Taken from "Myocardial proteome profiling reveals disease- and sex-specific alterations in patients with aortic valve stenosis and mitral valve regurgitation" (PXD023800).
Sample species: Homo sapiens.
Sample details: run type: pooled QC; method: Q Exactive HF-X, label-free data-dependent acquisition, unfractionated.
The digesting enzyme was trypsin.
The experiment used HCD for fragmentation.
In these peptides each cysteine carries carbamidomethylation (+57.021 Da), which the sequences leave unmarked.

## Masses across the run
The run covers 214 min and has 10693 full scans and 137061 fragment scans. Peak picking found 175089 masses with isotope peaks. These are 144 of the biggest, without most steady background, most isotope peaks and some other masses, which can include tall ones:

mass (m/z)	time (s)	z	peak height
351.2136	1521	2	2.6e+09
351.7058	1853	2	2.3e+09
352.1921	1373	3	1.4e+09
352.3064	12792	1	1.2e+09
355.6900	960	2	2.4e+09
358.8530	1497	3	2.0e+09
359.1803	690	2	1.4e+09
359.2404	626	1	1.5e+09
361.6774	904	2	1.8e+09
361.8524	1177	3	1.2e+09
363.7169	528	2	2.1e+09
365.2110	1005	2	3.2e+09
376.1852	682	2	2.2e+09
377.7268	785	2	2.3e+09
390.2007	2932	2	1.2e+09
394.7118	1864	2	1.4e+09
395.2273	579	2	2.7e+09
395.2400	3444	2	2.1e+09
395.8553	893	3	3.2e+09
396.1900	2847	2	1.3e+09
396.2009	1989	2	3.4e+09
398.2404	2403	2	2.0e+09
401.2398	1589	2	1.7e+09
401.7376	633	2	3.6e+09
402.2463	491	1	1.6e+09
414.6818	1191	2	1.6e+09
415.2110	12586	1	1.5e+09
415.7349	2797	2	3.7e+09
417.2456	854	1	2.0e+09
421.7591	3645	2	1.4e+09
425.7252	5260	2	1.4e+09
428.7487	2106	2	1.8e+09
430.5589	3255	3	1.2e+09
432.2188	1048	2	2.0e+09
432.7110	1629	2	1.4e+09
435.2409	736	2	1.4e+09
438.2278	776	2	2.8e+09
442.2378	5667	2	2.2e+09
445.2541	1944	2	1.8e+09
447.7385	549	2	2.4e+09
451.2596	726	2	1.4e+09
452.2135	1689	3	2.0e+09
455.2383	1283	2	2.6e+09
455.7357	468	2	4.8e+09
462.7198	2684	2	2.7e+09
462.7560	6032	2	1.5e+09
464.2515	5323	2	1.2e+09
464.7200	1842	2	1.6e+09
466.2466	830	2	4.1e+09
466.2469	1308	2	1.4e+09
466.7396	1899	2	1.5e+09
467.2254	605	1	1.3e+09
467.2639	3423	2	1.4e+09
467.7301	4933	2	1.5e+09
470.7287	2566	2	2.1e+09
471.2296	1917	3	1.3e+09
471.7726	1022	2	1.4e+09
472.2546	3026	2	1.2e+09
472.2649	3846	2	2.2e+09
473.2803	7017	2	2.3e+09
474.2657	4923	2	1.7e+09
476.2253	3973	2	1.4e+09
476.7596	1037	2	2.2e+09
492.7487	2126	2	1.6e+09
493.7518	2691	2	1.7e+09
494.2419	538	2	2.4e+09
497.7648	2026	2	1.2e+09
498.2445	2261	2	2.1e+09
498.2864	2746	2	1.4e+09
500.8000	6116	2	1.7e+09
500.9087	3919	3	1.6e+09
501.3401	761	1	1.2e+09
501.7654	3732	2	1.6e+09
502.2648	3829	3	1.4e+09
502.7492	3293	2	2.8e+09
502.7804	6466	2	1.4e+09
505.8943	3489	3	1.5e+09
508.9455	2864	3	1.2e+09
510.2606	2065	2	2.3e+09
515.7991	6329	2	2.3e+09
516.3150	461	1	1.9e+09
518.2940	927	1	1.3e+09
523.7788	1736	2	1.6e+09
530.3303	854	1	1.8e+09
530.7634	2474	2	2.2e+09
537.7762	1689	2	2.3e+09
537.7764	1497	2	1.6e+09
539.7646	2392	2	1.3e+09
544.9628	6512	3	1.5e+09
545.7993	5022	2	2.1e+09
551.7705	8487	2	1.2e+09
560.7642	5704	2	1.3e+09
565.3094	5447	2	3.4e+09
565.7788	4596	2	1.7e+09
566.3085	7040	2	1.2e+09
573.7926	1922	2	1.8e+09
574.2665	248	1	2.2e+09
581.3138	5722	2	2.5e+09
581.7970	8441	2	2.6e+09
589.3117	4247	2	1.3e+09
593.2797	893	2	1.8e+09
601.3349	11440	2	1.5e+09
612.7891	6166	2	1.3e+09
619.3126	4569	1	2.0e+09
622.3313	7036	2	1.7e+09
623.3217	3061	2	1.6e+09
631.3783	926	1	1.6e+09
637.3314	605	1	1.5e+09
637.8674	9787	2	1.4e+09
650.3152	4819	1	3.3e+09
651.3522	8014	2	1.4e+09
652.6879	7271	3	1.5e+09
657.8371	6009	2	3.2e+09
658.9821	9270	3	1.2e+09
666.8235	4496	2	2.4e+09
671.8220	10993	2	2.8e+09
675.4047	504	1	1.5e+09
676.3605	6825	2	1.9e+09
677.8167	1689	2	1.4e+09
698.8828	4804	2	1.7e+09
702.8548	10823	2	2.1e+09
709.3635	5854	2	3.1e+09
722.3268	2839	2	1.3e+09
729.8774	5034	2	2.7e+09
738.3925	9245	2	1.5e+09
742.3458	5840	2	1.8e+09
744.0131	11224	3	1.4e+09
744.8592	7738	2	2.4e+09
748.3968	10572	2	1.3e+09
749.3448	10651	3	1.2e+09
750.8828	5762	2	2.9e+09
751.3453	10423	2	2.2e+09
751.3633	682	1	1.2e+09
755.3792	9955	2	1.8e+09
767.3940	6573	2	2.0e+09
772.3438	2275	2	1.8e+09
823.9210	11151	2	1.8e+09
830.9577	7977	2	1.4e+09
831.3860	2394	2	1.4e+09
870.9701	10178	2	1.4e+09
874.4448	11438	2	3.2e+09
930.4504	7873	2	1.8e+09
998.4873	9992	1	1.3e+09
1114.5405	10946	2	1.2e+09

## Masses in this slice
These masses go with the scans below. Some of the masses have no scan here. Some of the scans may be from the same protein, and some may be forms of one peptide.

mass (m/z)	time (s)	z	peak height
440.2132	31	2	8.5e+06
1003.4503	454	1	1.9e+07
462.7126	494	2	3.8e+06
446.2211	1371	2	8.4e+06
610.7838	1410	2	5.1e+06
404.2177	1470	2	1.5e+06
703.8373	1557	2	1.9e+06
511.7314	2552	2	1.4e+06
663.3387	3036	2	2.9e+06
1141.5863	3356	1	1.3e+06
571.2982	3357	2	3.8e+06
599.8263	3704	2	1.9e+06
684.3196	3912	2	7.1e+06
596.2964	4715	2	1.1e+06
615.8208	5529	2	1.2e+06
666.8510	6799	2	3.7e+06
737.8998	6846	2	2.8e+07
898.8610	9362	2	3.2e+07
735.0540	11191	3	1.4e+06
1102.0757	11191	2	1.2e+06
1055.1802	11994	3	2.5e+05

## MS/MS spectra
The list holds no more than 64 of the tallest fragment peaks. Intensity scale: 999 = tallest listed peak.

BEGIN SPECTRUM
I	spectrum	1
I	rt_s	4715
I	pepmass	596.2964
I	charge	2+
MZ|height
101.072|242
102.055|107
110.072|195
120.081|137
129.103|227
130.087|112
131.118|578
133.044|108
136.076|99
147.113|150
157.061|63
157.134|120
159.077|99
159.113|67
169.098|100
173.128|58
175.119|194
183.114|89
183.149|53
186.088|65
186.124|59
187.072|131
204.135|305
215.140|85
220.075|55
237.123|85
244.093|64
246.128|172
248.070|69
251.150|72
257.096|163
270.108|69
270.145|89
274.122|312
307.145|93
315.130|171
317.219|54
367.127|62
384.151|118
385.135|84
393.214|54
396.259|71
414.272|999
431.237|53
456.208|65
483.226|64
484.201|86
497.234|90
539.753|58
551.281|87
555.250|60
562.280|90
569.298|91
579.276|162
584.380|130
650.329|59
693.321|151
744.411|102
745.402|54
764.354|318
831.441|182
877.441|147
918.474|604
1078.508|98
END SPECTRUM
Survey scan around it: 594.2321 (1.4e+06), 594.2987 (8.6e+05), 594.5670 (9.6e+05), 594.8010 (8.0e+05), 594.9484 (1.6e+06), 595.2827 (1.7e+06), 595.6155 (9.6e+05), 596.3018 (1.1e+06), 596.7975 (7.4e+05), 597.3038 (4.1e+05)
Fragment annotation: y1+ +K at 147.113; y2+ +G at 204.135; y3+ +L at 317.219; y4+ +P at 414.272; y6+ +GL at 584.380; y7+ +C at 744.411; y8+ +S at 831.441; y9+ +S at 918.474; y10+ +C at 1078.508; y10++ at 539.753; b2+ +LC at 274.122; y1-H2O+ at 129.103; y1-NH3+ at 130.087; y2-H2O+ at 186.124; y4-H2O+ at 396.259; a2+ at 246.128; imm. C(cam) at 133.044
Call: LCSSCGLPLGK (confidence 99%)
From: LIM and calponin homology domains-containing protein 1 (LIMCH1, Q9UPQ0)

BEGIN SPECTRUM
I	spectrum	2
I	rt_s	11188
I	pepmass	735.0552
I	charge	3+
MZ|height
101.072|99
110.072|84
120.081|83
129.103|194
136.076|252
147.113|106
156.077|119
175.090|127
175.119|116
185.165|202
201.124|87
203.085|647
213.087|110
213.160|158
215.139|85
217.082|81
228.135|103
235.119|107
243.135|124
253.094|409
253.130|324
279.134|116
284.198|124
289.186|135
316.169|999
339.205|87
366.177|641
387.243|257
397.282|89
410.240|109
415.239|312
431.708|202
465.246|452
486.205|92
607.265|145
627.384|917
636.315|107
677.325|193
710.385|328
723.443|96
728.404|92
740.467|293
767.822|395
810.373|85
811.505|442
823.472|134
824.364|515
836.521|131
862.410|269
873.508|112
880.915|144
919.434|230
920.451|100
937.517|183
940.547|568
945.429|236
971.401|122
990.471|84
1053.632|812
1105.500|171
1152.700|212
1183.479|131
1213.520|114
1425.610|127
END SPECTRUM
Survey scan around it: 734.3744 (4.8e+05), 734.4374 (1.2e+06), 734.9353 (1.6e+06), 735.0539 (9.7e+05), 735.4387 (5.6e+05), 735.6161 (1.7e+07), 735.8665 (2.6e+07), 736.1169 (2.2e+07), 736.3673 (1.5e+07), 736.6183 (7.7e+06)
Fragment annotation: y1+ +R at 175.119; y5+ at 636.315; y7+ +PE at 862.410; y7++ at 431.708; y8+ +G at 919.434; y9+ +A at 990.471; y10+ +D at 1105.500; b7+ at 723.443; b8+ +L at 836.521; imm. Q at 101.072; imm. Y at 136.076
Call: IGQPTLLLYVDAGPETMTQR (confidence 90%)
From: Adenylate kinase isoenzyme 1 (AK1, P00568)

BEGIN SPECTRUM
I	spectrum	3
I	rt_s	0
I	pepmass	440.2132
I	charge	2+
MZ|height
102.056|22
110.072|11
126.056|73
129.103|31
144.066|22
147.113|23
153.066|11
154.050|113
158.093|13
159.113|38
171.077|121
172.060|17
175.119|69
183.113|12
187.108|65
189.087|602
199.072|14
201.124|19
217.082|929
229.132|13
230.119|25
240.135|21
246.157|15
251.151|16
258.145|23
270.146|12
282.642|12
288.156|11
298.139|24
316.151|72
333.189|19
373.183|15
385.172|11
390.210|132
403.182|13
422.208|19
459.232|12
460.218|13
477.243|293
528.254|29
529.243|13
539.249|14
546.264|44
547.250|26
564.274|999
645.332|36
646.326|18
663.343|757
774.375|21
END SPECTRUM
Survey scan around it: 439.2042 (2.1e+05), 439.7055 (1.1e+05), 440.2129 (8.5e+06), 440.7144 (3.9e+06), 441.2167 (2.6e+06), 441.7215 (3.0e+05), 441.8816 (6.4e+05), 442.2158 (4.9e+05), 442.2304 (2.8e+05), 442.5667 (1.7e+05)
Fragment annotation: y1+ +R at 175.119; y2+ +A at 246.157; y3+ +S at 333.189; y4+ +G at 390.210; y5+ +S at 477.243; y6+ +S at 564.274; y6++ at 282.642; y7+ +V at 663.343; b2+ +SE at 217.082; b3+ +V at 316.151; b4+ +S at 403.182; y1-NH3+ at 158.093; y2-NH3+ at 229.132; y4-NH3+ at 373.183; y5-H2O+ at 459.232; y5-NH3+ at 460.218; y5-H2O++ at 230.119; y6-H2O+ at 546.264; y6-NH3+ at 547.250; y7-H2O+ at 645.332; y8-H2O+ at 774.375; b2-H2O+ at 199.072; b3-H2O+ at 298.139; b4-H2O+ at 385.172; a2+ at 189.087; a3+ at 288.156; int(VS-CO) at 159.113; int(VS) at 187.108; imm. E at 102.056
Call: SEVSSGSAR (confidence 99%)
From: Adenylate kinase isoenzyme 1 (AK1, P00568)

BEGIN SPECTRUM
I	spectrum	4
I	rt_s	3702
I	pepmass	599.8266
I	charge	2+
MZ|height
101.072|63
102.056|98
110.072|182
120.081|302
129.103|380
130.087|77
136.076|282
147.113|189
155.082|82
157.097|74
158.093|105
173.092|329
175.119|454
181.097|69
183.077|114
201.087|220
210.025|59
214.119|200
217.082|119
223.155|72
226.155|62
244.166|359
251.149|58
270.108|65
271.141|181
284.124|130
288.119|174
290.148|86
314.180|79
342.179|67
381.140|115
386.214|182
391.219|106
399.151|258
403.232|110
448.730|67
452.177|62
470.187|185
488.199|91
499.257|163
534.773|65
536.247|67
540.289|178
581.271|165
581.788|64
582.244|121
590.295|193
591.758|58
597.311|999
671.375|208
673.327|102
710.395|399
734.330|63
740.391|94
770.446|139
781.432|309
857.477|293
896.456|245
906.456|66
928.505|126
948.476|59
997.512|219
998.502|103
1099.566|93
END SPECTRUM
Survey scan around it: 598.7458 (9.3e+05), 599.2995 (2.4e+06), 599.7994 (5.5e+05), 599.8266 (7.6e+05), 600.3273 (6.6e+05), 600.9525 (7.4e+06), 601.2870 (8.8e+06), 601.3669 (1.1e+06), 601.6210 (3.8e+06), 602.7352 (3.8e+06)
Fragment annotation: y1+ +K at 147.113; y2+ +P at 244.166; y6+ at 671.375; y7+ +V at 770.446; y8+ +S at 857.477; y9+ +A at 928.505; y11+ +GN at 1099.566; b2+ +VG at 157.097; b3+ +N at 271.141; b4+ +A at 342.179; y1-NH3+ at 130.087; y2-H2O+ at 226.155; a2+ at 129.103; imm. Q at 101.072
Call: VGNASVAQDIPK (confidence 99%)
From: Dual specificity protein phosphatase 3 (DUSP3, P51452)

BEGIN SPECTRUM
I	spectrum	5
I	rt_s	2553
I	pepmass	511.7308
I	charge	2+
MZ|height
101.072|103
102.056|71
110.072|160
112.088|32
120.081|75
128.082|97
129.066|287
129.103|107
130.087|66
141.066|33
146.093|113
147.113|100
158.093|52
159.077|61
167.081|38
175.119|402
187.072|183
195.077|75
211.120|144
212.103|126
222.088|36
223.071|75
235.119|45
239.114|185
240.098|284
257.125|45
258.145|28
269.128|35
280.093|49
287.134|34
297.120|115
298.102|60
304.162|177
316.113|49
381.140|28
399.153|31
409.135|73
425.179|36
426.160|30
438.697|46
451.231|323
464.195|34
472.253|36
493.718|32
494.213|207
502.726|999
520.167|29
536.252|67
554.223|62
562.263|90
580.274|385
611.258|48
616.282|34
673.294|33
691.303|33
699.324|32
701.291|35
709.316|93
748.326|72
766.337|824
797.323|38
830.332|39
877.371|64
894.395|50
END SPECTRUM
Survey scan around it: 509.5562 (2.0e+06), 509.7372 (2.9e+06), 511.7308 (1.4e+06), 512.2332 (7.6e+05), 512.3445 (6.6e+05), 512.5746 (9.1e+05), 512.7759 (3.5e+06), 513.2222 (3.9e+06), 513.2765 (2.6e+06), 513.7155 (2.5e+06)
Fragment annotation: y1+ +R at 175.119; y2+ +E at 304.162; y3+ +F at 451.231; y4+ +E at 580.274; y5+ +E at 709.316; y6+ +G at 766.337; y7+ +Q at 894.395; b2+ +QQ at 257.125; y1-NH3+ at 158.093; y2-NH3+ at 287.134; y4-H2O+ at 562.263; y5-H2O+ at 691.303; y6-H2O+ at 748.326; y7-NH3+ at 877.371; y7-H2O++ at 438.697; b2-H2O+ at 239.114; b2-NH3+ at 240.098; b3-NH3+ at 297.120; b4-H2O+ at 425.179; b4-NH3+ at 426.160; b5-H2O+ at 554.223; b6-H2O+ at 701.291; b7-H2O+ at 830.332; a1+ at 101.072; parent-H2O++ at 502.726; int(GE-CO) at 159.077; int(GE) at 187.072; int(GEE-H2O) at 298.102; int(GEE) at 316.113; imm. E at 102.056; imm. R-NH3 at 112.088; imm. F at 120.081
Call: QQGEEFER (confidence 99%)
From: Adenylate kinase isoenzyme 1 (AK1, P00568)

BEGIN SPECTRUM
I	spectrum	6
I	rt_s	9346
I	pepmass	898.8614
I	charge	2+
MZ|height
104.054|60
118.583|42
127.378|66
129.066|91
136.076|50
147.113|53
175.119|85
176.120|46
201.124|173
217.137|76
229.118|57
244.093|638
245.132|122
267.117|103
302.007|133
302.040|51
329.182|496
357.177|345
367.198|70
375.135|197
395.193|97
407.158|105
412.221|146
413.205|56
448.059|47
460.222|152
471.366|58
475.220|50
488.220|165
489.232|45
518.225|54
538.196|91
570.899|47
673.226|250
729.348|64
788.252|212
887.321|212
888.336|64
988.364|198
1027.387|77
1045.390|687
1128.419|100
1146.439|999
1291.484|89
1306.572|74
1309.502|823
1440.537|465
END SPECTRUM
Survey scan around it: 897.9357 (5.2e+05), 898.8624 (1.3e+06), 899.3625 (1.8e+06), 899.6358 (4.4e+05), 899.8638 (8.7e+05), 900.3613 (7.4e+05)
Fragment annotation: none made
Call: no confident match

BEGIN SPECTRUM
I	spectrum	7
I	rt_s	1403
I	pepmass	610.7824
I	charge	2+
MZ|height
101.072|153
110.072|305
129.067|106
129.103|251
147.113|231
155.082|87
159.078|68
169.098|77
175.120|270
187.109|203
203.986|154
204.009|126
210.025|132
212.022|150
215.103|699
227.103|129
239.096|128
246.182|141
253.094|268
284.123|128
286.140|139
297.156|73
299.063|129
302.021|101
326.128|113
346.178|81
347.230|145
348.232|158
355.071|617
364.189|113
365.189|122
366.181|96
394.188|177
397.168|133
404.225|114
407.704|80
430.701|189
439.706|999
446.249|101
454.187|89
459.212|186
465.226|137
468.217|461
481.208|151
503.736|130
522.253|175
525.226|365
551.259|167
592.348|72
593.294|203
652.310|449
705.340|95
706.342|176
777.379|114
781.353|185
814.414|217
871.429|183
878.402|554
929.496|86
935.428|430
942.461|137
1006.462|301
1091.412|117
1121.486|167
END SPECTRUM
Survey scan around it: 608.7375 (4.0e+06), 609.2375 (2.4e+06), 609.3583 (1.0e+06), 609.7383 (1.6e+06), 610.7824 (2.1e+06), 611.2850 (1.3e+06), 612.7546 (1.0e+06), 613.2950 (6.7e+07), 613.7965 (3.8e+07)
Fragment annotation: y1+ +R at 175.120; y3+ +TQ at 404.225; y4+ +M[+15.9949] at 551.259; y5+ +T at 652.310; y6+ +E at 781.353; y7+ +P at 878.402; y7++ at 439.706; y8+ +G at 935.428; y8++ at 468.217; y9+ +A at 1006.462; y9++ at 503.736; y10+ +D at 1121.486; b2+ +VD at 215.103; b3+ +A at 286.140; y7-CH4SO++ at 407.704; y7-H2O++ at 430.701; y8-CH4SO+ at 871.429; y8-H2O++ at 459.212; y9-CH4SO+ at 942.461; a2+ at 187.109; int(AG) at 129.067; int(GP) at 155.082; int(PE) at 227.103; int(GPE) at 284.123; imm. Q at 101.072
Call: VDAGPETM[+15.9949]TQR (confidence 99%)
From: Adenylate kinase isoenzyme 1 (AK1, P00568)

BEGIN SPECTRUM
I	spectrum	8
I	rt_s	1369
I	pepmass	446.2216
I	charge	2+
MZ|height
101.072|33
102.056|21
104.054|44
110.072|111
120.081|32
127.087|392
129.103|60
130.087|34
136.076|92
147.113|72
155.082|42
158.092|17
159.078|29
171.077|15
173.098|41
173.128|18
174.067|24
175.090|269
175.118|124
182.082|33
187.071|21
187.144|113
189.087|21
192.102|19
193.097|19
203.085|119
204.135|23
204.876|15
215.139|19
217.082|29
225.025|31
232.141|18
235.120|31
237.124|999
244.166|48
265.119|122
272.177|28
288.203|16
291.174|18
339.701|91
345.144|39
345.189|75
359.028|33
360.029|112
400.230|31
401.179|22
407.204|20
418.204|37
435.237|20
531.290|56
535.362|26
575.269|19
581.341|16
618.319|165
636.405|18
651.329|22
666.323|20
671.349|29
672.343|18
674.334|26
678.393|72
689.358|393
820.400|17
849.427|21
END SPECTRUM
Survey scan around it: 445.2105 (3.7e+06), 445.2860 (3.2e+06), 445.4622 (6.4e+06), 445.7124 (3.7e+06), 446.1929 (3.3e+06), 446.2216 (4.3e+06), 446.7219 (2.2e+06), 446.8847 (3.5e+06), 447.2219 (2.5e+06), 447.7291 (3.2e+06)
Fragment annotation: y1+ +R at 175.118; y3+ +NE at 418.204; y4+ +I at 531.290; y5+ +S at 618.319; y6+ +A at 689.358; y7+ +M at 820.400; b2+ +AM at 203.085; y1-NH3+ at 158.092; y3-NH3+ at 401.179; y6-H2O+ at 671.349; a2+ at 175.090; imm. E at 102.056; imm. M at 104.054
Call: AMASINER (confidence 99%)
From: NAD-dependent malic enzyme, mitochondrial (ME2, P23368)

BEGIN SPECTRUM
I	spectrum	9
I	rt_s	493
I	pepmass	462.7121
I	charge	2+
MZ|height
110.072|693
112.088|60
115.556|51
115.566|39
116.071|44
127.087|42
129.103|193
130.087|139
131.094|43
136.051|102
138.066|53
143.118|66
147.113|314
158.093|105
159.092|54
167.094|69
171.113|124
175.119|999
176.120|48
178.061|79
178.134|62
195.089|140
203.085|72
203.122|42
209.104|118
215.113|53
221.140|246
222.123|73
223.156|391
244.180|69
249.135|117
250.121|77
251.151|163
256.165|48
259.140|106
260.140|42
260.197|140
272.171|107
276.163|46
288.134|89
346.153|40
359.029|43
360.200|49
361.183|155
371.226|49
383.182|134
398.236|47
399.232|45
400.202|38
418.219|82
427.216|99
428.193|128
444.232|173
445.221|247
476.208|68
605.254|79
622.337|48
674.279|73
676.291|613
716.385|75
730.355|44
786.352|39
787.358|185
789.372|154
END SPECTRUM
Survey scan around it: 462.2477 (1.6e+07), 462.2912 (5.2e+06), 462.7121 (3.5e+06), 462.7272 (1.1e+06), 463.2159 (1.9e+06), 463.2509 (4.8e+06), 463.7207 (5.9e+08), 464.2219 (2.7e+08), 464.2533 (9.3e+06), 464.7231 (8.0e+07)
Fragment annotation: y1+ +R at 175.119; y6+ at 674.279; y7+ +I at 787.358; b2+ +HI at 251.151; y1-NH3+ at 158.093; a2+ at 223.156; imm. H at 110.072; imm. R-NH3 at 112.088
Call: HIAED[-18.0106]SDR (confidence 15%) / HIAEDSD[-18.0106]R (confidence 15%) / HIAEDS[-18.0106]DR (confidence 5%) / HIAE[-18.0106]DSDR (confidence 5%)
These differ only in where the modification sits.
From: Tropomyosin beta chain (TPM2, P07951), if the peptide is right

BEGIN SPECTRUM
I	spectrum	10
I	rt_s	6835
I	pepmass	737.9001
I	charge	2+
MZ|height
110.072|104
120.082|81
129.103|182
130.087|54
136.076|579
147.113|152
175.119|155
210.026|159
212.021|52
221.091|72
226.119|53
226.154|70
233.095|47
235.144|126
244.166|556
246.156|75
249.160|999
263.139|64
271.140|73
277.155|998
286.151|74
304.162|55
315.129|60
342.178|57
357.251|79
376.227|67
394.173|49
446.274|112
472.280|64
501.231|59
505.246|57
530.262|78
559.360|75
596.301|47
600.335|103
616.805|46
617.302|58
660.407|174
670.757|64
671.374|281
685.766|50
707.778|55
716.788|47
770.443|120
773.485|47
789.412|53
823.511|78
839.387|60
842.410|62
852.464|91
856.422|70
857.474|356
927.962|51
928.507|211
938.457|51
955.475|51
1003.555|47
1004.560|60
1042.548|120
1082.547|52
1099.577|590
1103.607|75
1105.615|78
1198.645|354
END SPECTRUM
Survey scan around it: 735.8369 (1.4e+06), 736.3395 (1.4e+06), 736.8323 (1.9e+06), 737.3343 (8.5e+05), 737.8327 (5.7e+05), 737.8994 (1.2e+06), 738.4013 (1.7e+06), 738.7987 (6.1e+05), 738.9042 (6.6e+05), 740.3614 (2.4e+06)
Relative to scan 4, this peptide measures about 276.15 Da heavier. The peaks in common include that scan's y1+, y2+, y6+, y7+, y8+, y9+ and y11+.
Fragment annotation: y1+ +K at 147.113; y2+ +P at 244.166; y3+ +I at 357.251; y4+ +D at 472.280; y5+ +Q at 600.335; y6+ +A at 671.374; y7+ +V at 770.443; y8+ +S at 857.474; y9+ +A at 928.507; y10+ +N at 1042.548; y11+ +G at 1099.577; y12+ +V at 1198.645; b2+ +IY at 277.155; b3+ +V at 376.227; y1-H2O+ at 129.103; y1-NH3+ at 130.087; y2-H2O+ at 226.154; y11-NH3+ at 1082.547; b5-NH3+ at 530.262; a2+ at 249.160; int(YV-CO) at 235.144; int(YV) at 263.139; int(VGN) at 271.140; int(AQD) at 315.129; int(VGNA) at 342.178; imm. Y at 136.076
Call: IYVGNASVAQDIPK (confidence 99%)
From: Dual specificity protein phosphatase 3 (DUSP3, P51452)

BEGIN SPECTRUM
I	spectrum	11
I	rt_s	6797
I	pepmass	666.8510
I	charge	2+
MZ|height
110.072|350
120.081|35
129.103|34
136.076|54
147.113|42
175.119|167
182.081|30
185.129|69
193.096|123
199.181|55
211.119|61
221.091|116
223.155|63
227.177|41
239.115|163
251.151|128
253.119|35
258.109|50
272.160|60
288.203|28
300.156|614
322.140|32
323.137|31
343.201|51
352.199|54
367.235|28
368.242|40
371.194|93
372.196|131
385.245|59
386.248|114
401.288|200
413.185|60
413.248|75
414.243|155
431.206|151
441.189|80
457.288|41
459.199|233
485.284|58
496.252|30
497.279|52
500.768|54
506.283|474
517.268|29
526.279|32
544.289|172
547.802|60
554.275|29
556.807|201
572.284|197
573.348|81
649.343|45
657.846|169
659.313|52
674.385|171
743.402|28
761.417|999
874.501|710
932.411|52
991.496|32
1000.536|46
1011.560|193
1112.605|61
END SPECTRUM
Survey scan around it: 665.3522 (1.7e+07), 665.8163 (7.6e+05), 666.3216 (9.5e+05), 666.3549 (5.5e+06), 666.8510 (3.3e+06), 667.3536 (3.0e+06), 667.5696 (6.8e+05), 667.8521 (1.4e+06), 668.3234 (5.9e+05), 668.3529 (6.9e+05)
Fragment annotation: y1+ +R at 175.119; y2+ +L at 288.203; y3+ +L at 401.288; y6+ +TGD at 674.385; y7+ +S at 761.417; y8+ +L at 874.501; y9+ +H at 1011.560; y9++ at 506.283; y10+ +T at 1112.605; y10++ at 556.807; b2+ +GY at 221.091; b3+ +T at 322.140; b4+ +H at 459.199; b5+ +L at 572.284; b6+ +S at 659.313; b9+ +TGD at 932.411; y7-H2O+ at 743.402; y9-H2O++ at 497.279; y10-H2O++ at 547.802; b4-H2O+ at 441.189; b5-H2O+ at 554.275; a2+ at 193.096; a4+ at 431.206; a5+ at 544.289; parent-H2O++ at 657.846; int(LL-CO) at 199.181; int(TH-CO) at 211.119; int(HL-CO) at 223.155; int(LL) at 227.177; int(TH) at 239.115; int(HL) at 251.151; int(THL) at 352.199; imm. H at 110.072; imm. Y at 136.076
Call: GYTHLSTGDLLR (confidence 99%)
From: Adenylate kinase isoenzyme 1 (AK1, P00568)

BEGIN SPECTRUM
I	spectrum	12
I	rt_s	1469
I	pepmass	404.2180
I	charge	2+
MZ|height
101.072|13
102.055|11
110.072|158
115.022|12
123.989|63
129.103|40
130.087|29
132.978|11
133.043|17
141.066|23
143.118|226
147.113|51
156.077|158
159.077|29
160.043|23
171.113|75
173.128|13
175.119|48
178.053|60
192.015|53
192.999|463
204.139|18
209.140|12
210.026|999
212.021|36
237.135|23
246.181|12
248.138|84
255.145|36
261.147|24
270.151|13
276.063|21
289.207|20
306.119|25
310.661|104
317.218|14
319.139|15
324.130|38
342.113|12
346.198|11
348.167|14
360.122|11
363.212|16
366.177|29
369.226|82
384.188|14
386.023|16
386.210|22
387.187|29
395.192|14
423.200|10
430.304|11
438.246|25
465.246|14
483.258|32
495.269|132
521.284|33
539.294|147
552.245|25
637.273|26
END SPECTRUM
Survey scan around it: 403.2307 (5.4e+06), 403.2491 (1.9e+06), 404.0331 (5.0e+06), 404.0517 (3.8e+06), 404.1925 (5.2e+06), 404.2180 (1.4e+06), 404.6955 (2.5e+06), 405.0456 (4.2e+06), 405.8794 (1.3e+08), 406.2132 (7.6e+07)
Fragment annotation: y1+ +K at 147.113; y2+ +V at 246.181; y3+ +A at 317.218; y4+ +L at 430.304; y1-H2O+ at 129.103; y1-NH3+ at 130.087; b3-H2O+ at 360.122; a1+ at 102.055
Call: ETM[+15.9949]LAVK (confidence 90%)
From: Mast cell carboxypeptidase A (CPA3, P15088) (or a close relative)

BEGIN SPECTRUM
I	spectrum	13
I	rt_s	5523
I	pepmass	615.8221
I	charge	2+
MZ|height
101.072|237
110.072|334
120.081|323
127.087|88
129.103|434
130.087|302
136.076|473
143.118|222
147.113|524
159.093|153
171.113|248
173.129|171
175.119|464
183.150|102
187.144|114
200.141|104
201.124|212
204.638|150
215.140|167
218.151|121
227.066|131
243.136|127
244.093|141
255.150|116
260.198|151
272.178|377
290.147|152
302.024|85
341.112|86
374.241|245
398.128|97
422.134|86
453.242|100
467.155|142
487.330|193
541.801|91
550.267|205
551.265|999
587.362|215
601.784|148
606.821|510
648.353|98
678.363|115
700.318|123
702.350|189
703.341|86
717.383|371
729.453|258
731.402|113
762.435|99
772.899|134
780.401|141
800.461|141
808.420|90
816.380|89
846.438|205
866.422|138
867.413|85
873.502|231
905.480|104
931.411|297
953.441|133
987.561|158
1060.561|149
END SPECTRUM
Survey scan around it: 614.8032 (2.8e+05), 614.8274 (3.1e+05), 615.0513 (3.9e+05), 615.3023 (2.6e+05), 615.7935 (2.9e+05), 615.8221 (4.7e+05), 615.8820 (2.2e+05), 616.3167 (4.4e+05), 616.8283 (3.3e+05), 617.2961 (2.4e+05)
Fragment annotation: y1+ +K at 147.113; y2+ +I at 260.198; y3+ +N at 374.241; y4+ +I at 487.330; y6+ +IE at 729.453; y8+ +GS at 873.502; b2+ +QD at 244.093; y1-H2O+ at 129.103; y1-NH3+ at 130.087; b2-NH3+ at 227.066; b3-NH3+ at 341.112; b4-NH3+ at 398.128; b9-H2O+ at 953.441; a1+ at 101.072; parent-H2O++ at 606.821
Call: QDNGSIEINIK (confidence 99%)
From: LIM and calponin homology domains-containing protein 1 (LIMCH1, Q9UPQ0)

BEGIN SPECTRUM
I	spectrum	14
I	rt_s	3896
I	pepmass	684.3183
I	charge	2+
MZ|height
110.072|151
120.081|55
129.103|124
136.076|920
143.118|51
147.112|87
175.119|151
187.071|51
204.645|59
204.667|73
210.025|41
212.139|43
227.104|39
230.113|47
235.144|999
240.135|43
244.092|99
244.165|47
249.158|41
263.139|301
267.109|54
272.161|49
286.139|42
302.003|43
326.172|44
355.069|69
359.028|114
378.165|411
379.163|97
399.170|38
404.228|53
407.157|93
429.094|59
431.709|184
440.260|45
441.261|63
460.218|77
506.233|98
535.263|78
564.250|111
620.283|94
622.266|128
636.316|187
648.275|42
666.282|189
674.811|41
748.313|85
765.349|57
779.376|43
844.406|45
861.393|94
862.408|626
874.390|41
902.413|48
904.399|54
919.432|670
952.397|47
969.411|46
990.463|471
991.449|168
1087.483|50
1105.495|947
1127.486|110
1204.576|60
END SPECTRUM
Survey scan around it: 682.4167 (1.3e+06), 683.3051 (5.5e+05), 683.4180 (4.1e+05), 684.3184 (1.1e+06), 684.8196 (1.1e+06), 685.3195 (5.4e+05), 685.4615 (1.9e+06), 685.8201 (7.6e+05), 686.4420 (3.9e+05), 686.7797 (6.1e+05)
Relative to scan 2, the neutral mass is about 835.52 Da lighter. Shared peaks include that scan's y1+, y5+, y7+, y7++, y8+, y9+ and y10+.
Fragment annotation: y1+ +R at 175.119; y3+ +TQ at 404.228; y4+ +M at 535.263; y5+ +T at 636.316; y6+ +E at 765.349; y7+ +P at 862.408; y7++ at 431.709; y8+ +G at 919.432; y8++ at 460.218; y9+ +A at 990.463; y10+ +D at 1105.495; y11+ +V at 1204.576; b2+ +YV at 263.139; b3+ +D at 378.165; y7-H2O+ at 844.406; y8-NH3+ at 902.413; y10-H2O+ at 1087.483; a2+ at 235.144; int(DA) at 187.071; int(PE) at 227.104; int(TQ) at 230.113; int(DAG) at 244.092; int(VDA) at 286.139; imm. Y at 136.076
Call: YVDAGPETMTQR (confidence 99%)
From: Adenylate kinase isoenzyme 1 (AK1, P00568)

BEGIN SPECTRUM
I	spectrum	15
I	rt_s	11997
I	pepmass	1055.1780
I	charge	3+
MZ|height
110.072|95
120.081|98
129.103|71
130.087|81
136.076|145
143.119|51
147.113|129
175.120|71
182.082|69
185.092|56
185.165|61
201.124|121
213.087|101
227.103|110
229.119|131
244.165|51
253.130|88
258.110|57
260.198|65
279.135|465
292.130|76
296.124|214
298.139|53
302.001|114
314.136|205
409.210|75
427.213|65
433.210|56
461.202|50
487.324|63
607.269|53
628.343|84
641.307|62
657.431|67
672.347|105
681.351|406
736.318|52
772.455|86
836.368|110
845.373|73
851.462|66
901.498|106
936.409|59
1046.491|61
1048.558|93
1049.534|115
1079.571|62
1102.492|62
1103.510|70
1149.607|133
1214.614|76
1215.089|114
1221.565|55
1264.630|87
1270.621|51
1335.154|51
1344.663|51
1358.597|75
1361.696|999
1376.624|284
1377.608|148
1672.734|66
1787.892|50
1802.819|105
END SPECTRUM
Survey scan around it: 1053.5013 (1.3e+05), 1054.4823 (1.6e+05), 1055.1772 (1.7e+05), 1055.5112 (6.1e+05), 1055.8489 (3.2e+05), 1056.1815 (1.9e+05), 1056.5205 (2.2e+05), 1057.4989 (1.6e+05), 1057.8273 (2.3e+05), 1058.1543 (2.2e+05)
Fragment annotation: y1+ +K at 147.113; y2+ +L at 260.198; y4+ +NI at 487.324; y4++ at 244.165; y6+ +AV at 657.431; y7+ +D at 772.455; y8+ +E at 901.498; y9+ +F at 1048.558; y10+ +T at 1149.607; y11+ +D at 1264.630; y12+ +P at 1361.696; y12++ at 681.351; y16+ at 1787.892; y22++ at 1214.614; b2+ +ID at 229.119; b5+ +SYQ at 607.269; b6+ +E at 736.318; b12+ at 1376.624; b15++ +PES at 845.373; b16+ +I at 1802.819; y1-H2O+ at 129.103; y1-NH3+ at 130.087; y12-NH3+ at 1344.663; y12-H2O++ at 672.347; y23-NH3++ at 1270.621; b3-H2O+ at 298.139; b4-H2O+ at 461.202; b12-H2O+ at 1358.597; b15-NH3+ at 1672.734; b15-H2O++ at 836.368; a2+ at 201.124; int(PD-CO) at 185.092; int(PD) at 213.087; int(EP) at 227.103; int(QE) at 258.110; int(YQ) at 292.130; int(PES-H2O) at 296.124; int(PES) at 314.136; int(PFTHSA) at 641.307; imm. H at 110.072; imm. F at 120.081; imm. Y at 136.076
Call: IDSYQEPFTHSAPESIPDTFEDAVNILK (confidence 99%)
From: NAD-dependent malic enzyme, mitochondrial (ME2, P23368)

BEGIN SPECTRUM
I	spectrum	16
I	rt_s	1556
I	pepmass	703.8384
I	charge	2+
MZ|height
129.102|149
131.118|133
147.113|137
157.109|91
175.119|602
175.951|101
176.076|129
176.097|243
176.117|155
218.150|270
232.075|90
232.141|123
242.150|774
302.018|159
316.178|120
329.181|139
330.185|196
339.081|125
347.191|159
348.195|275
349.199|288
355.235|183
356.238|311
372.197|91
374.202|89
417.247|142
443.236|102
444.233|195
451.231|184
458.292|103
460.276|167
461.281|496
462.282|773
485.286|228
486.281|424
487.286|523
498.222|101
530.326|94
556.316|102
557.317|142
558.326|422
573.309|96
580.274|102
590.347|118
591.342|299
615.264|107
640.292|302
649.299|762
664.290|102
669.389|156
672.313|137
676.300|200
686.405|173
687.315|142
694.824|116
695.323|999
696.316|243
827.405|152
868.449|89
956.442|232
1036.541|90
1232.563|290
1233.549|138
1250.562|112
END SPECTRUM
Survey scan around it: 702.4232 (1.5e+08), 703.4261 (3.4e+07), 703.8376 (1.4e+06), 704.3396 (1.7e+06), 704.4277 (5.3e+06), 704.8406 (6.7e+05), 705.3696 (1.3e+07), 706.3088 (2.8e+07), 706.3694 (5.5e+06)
Relative to scan 5, the neutral mass is about 384.22 Da heavier. Shared peaks include scan 5's y1+, y3+ and y4+.
Fragment annotation: y1+ +R at 175.119; y3+ +FE at 451.231; y4+ +E at 580.274; y10+ at 1250.562; b7+ at 827.405; b8+ +E at 956.442; b10+ +FE at 1232.563; y1-H2O+ at 157.109; y10-NH3+ at 1233.549; parent-H2O++ at 694.824; parent-NH3++ at 695.323
Call: REVQQGEEFER (confidence 55%)
From: Adenylate kinase isoenzyme 1 (AK1, P00568), if the peptide is right

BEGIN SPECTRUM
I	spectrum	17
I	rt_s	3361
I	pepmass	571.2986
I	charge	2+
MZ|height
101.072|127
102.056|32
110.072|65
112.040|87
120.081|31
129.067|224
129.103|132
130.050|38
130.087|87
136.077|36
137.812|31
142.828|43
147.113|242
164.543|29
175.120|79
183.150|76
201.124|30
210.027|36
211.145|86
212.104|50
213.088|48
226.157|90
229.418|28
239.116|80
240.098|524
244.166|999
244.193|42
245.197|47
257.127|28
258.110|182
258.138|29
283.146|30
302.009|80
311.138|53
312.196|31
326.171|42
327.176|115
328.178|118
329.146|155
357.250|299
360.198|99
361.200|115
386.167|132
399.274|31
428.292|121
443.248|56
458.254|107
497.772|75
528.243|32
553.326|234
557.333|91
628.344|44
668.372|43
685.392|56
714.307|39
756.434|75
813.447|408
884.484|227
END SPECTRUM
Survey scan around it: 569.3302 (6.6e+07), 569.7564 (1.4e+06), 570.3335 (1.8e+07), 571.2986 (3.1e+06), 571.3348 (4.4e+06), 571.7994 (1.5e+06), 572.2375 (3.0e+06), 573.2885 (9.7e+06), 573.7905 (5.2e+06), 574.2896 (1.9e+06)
Fragment annotation: y1+ +K at 147.113; y3+ +PI at 357.250; y4+ +A at 428.292; y5+ +E at 557.333; y6+ +Q at 685.392; y7+ +A at 756.434; y8+ +G at 813.447; y9+ +A at 884.484; b1+ +[+42.0106]-S at 130.050; b2+ +Q at 258.110; b3+ +A at 329.146; b4+ +G at 386.167; b7+ +AQE at 714.307; y1-H2O+ at 129.103; y1-NH3+ at 130.087; y6-NH3+ at 668.372; y10-H2O++ at 497.772; b2-H2O+ at 240.098; b3-H2O+ at 311.138; a1+ at 102.056; int(AG) at 129.067; int(PI-CO) at 183.150; int(PI) at 211.145; int(QAG) at 257.127; imm. Q at 101.072
Call: [+42.0106]-SQAGAQEAPIK (confidence 95%)
From: Musculoskeletal embryonic nuclear protein 1 (MUSTN1, Q8IVN3)

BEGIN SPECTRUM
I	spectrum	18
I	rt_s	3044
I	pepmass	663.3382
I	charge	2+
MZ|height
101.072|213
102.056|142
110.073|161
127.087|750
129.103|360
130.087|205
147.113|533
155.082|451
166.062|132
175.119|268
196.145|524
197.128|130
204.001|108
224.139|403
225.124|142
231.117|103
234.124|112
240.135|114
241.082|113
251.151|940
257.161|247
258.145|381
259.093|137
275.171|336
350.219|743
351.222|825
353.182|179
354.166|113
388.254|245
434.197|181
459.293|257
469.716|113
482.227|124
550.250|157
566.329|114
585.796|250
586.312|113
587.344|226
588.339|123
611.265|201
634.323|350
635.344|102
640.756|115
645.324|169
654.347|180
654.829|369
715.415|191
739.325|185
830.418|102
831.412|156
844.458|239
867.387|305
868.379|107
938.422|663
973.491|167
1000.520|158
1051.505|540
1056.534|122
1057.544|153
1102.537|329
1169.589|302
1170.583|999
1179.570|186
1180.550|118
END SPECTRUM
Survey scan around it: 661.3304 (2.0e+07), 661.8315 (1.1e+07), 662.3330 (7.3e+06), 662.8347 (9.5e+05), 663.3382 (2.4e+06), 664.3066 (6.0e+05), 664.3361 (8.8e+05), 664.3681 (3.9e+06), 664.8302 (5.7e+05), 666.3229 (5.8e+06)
Fragment annotation: y1+ +K at 147.113; y2+ +Q at 275.171; y3+ +L at 388.254; y4+ +A at 459.293; y5+ +Q at 587.344; y6+ +Q at 715.415; y7+ +E at 844.458; y8+ +E at 973.491; b3+ +QLE[-18.0106] at 353.182; b4+ +E at 482.227; b5+ +E at 611.265; b6+ +Q at 739.325; b7+ +Q at 867.387; b8+ +A at 938.422; b9+ +L at 1051.505; b10+ +Q at 1179.570; y1-H2O+ at 129.103; y1-NH3+ at 130.087; y2-H2O+ at 257.161; y2-NH3+ at 258.145; b2-H2O+ at 224.139; b2-NH3+ at 225.124; a1+ at 101.072; parent-NH3++ at 654.829; int(LE[-18.0106]E) at 354.166; imm. E at 102.056
Call: QLE[-18.0106]EEQQALQK (confidence 65%) / QLEE[-18.0106]EQQALQK (confidence 10%)
These differ only in where the modification sits.
From: Tropomyosin beta chain (TPM2, P07951), if the peptide is right

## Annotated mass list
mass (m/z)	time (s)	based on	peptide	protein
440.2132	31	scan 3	SEVSSGSAR	AK1
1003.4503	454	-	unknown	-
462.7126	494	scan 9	HIAED[-18.0106]SDR (only a guess)	TPM2, if the peptide is right
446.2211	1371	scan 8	AMASINER	ME2
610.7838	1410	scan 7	VDAGPETM[+15.9949]TQR	AK1
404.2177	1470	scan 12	ETM[+15.9949]LAVK	CPA3 (or a close relative)
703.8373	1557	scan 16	REVQQGEEFER (uncertain)	AK1, if the peptide is right
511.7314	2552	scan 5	QQGEEFER	AK1
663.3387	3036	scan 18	QLE[-18.0106]EEQQALQK (uncertain)	TPM2, if the peptide is right
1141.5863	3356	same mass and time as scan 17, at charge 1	[+42.0106]-SQAGAQEAPIK	MUSTN1
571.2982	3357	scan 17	[+42.0106]-SQAGAQEAPIK	MUSTN1
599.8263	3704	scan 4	VGNASVAQDIPK	DUSP3
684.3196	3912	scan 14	YVDAGPETMTQR	AK1
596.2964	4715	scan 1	LCSSCGLPLGK	LIMCH1
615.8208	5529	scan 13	QDNGSIEINIK	LIMCH1
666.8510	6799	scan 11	GYTHLSTGDLLR	AK1
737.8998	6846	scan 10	IYVGNASVAQDIPK	DUSP3
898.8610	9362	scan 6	unknown	-
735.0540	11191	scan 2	IGQPTLLLYVDAGPETMTQR	AK1
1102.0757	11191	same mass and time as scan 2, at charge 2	IGQPTLLLYVDAGPETMTQR	AK1
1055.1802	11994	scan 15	IDSYQEPFTHSAPESIPDTFEDAVNILK	ME2

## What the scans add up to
- Scans 1 and 13: 2 peptides of LIM and calponin homology domains-containing protein 1 (LIMCH1, Q9UPQ0). These scans cover residues 607-617 and 1012-1022 of its 1083 residues.
- Scans 2, 3, 5, 7, 11 and 14: 6 peptides of Adenylate kinase isoenzyme 1 (AK1, P00568). These scans cover residues 33-53, 100-107 and 109-128 of its 194 residues. Scan 16 may belong here too.
- Scans 4 and 10: 2 peptides of Dual specificity protein phosphatase 3 (DUSP3, P51452). These scans cover residues 37-50 of its 185 residues.
- Scans 8 and 15: 2 peptides of NAD-dependent malic enzyme, mitochondrial (ME2, P23368). These scans cover residues 358-385 and 406-413 of its 584 residues.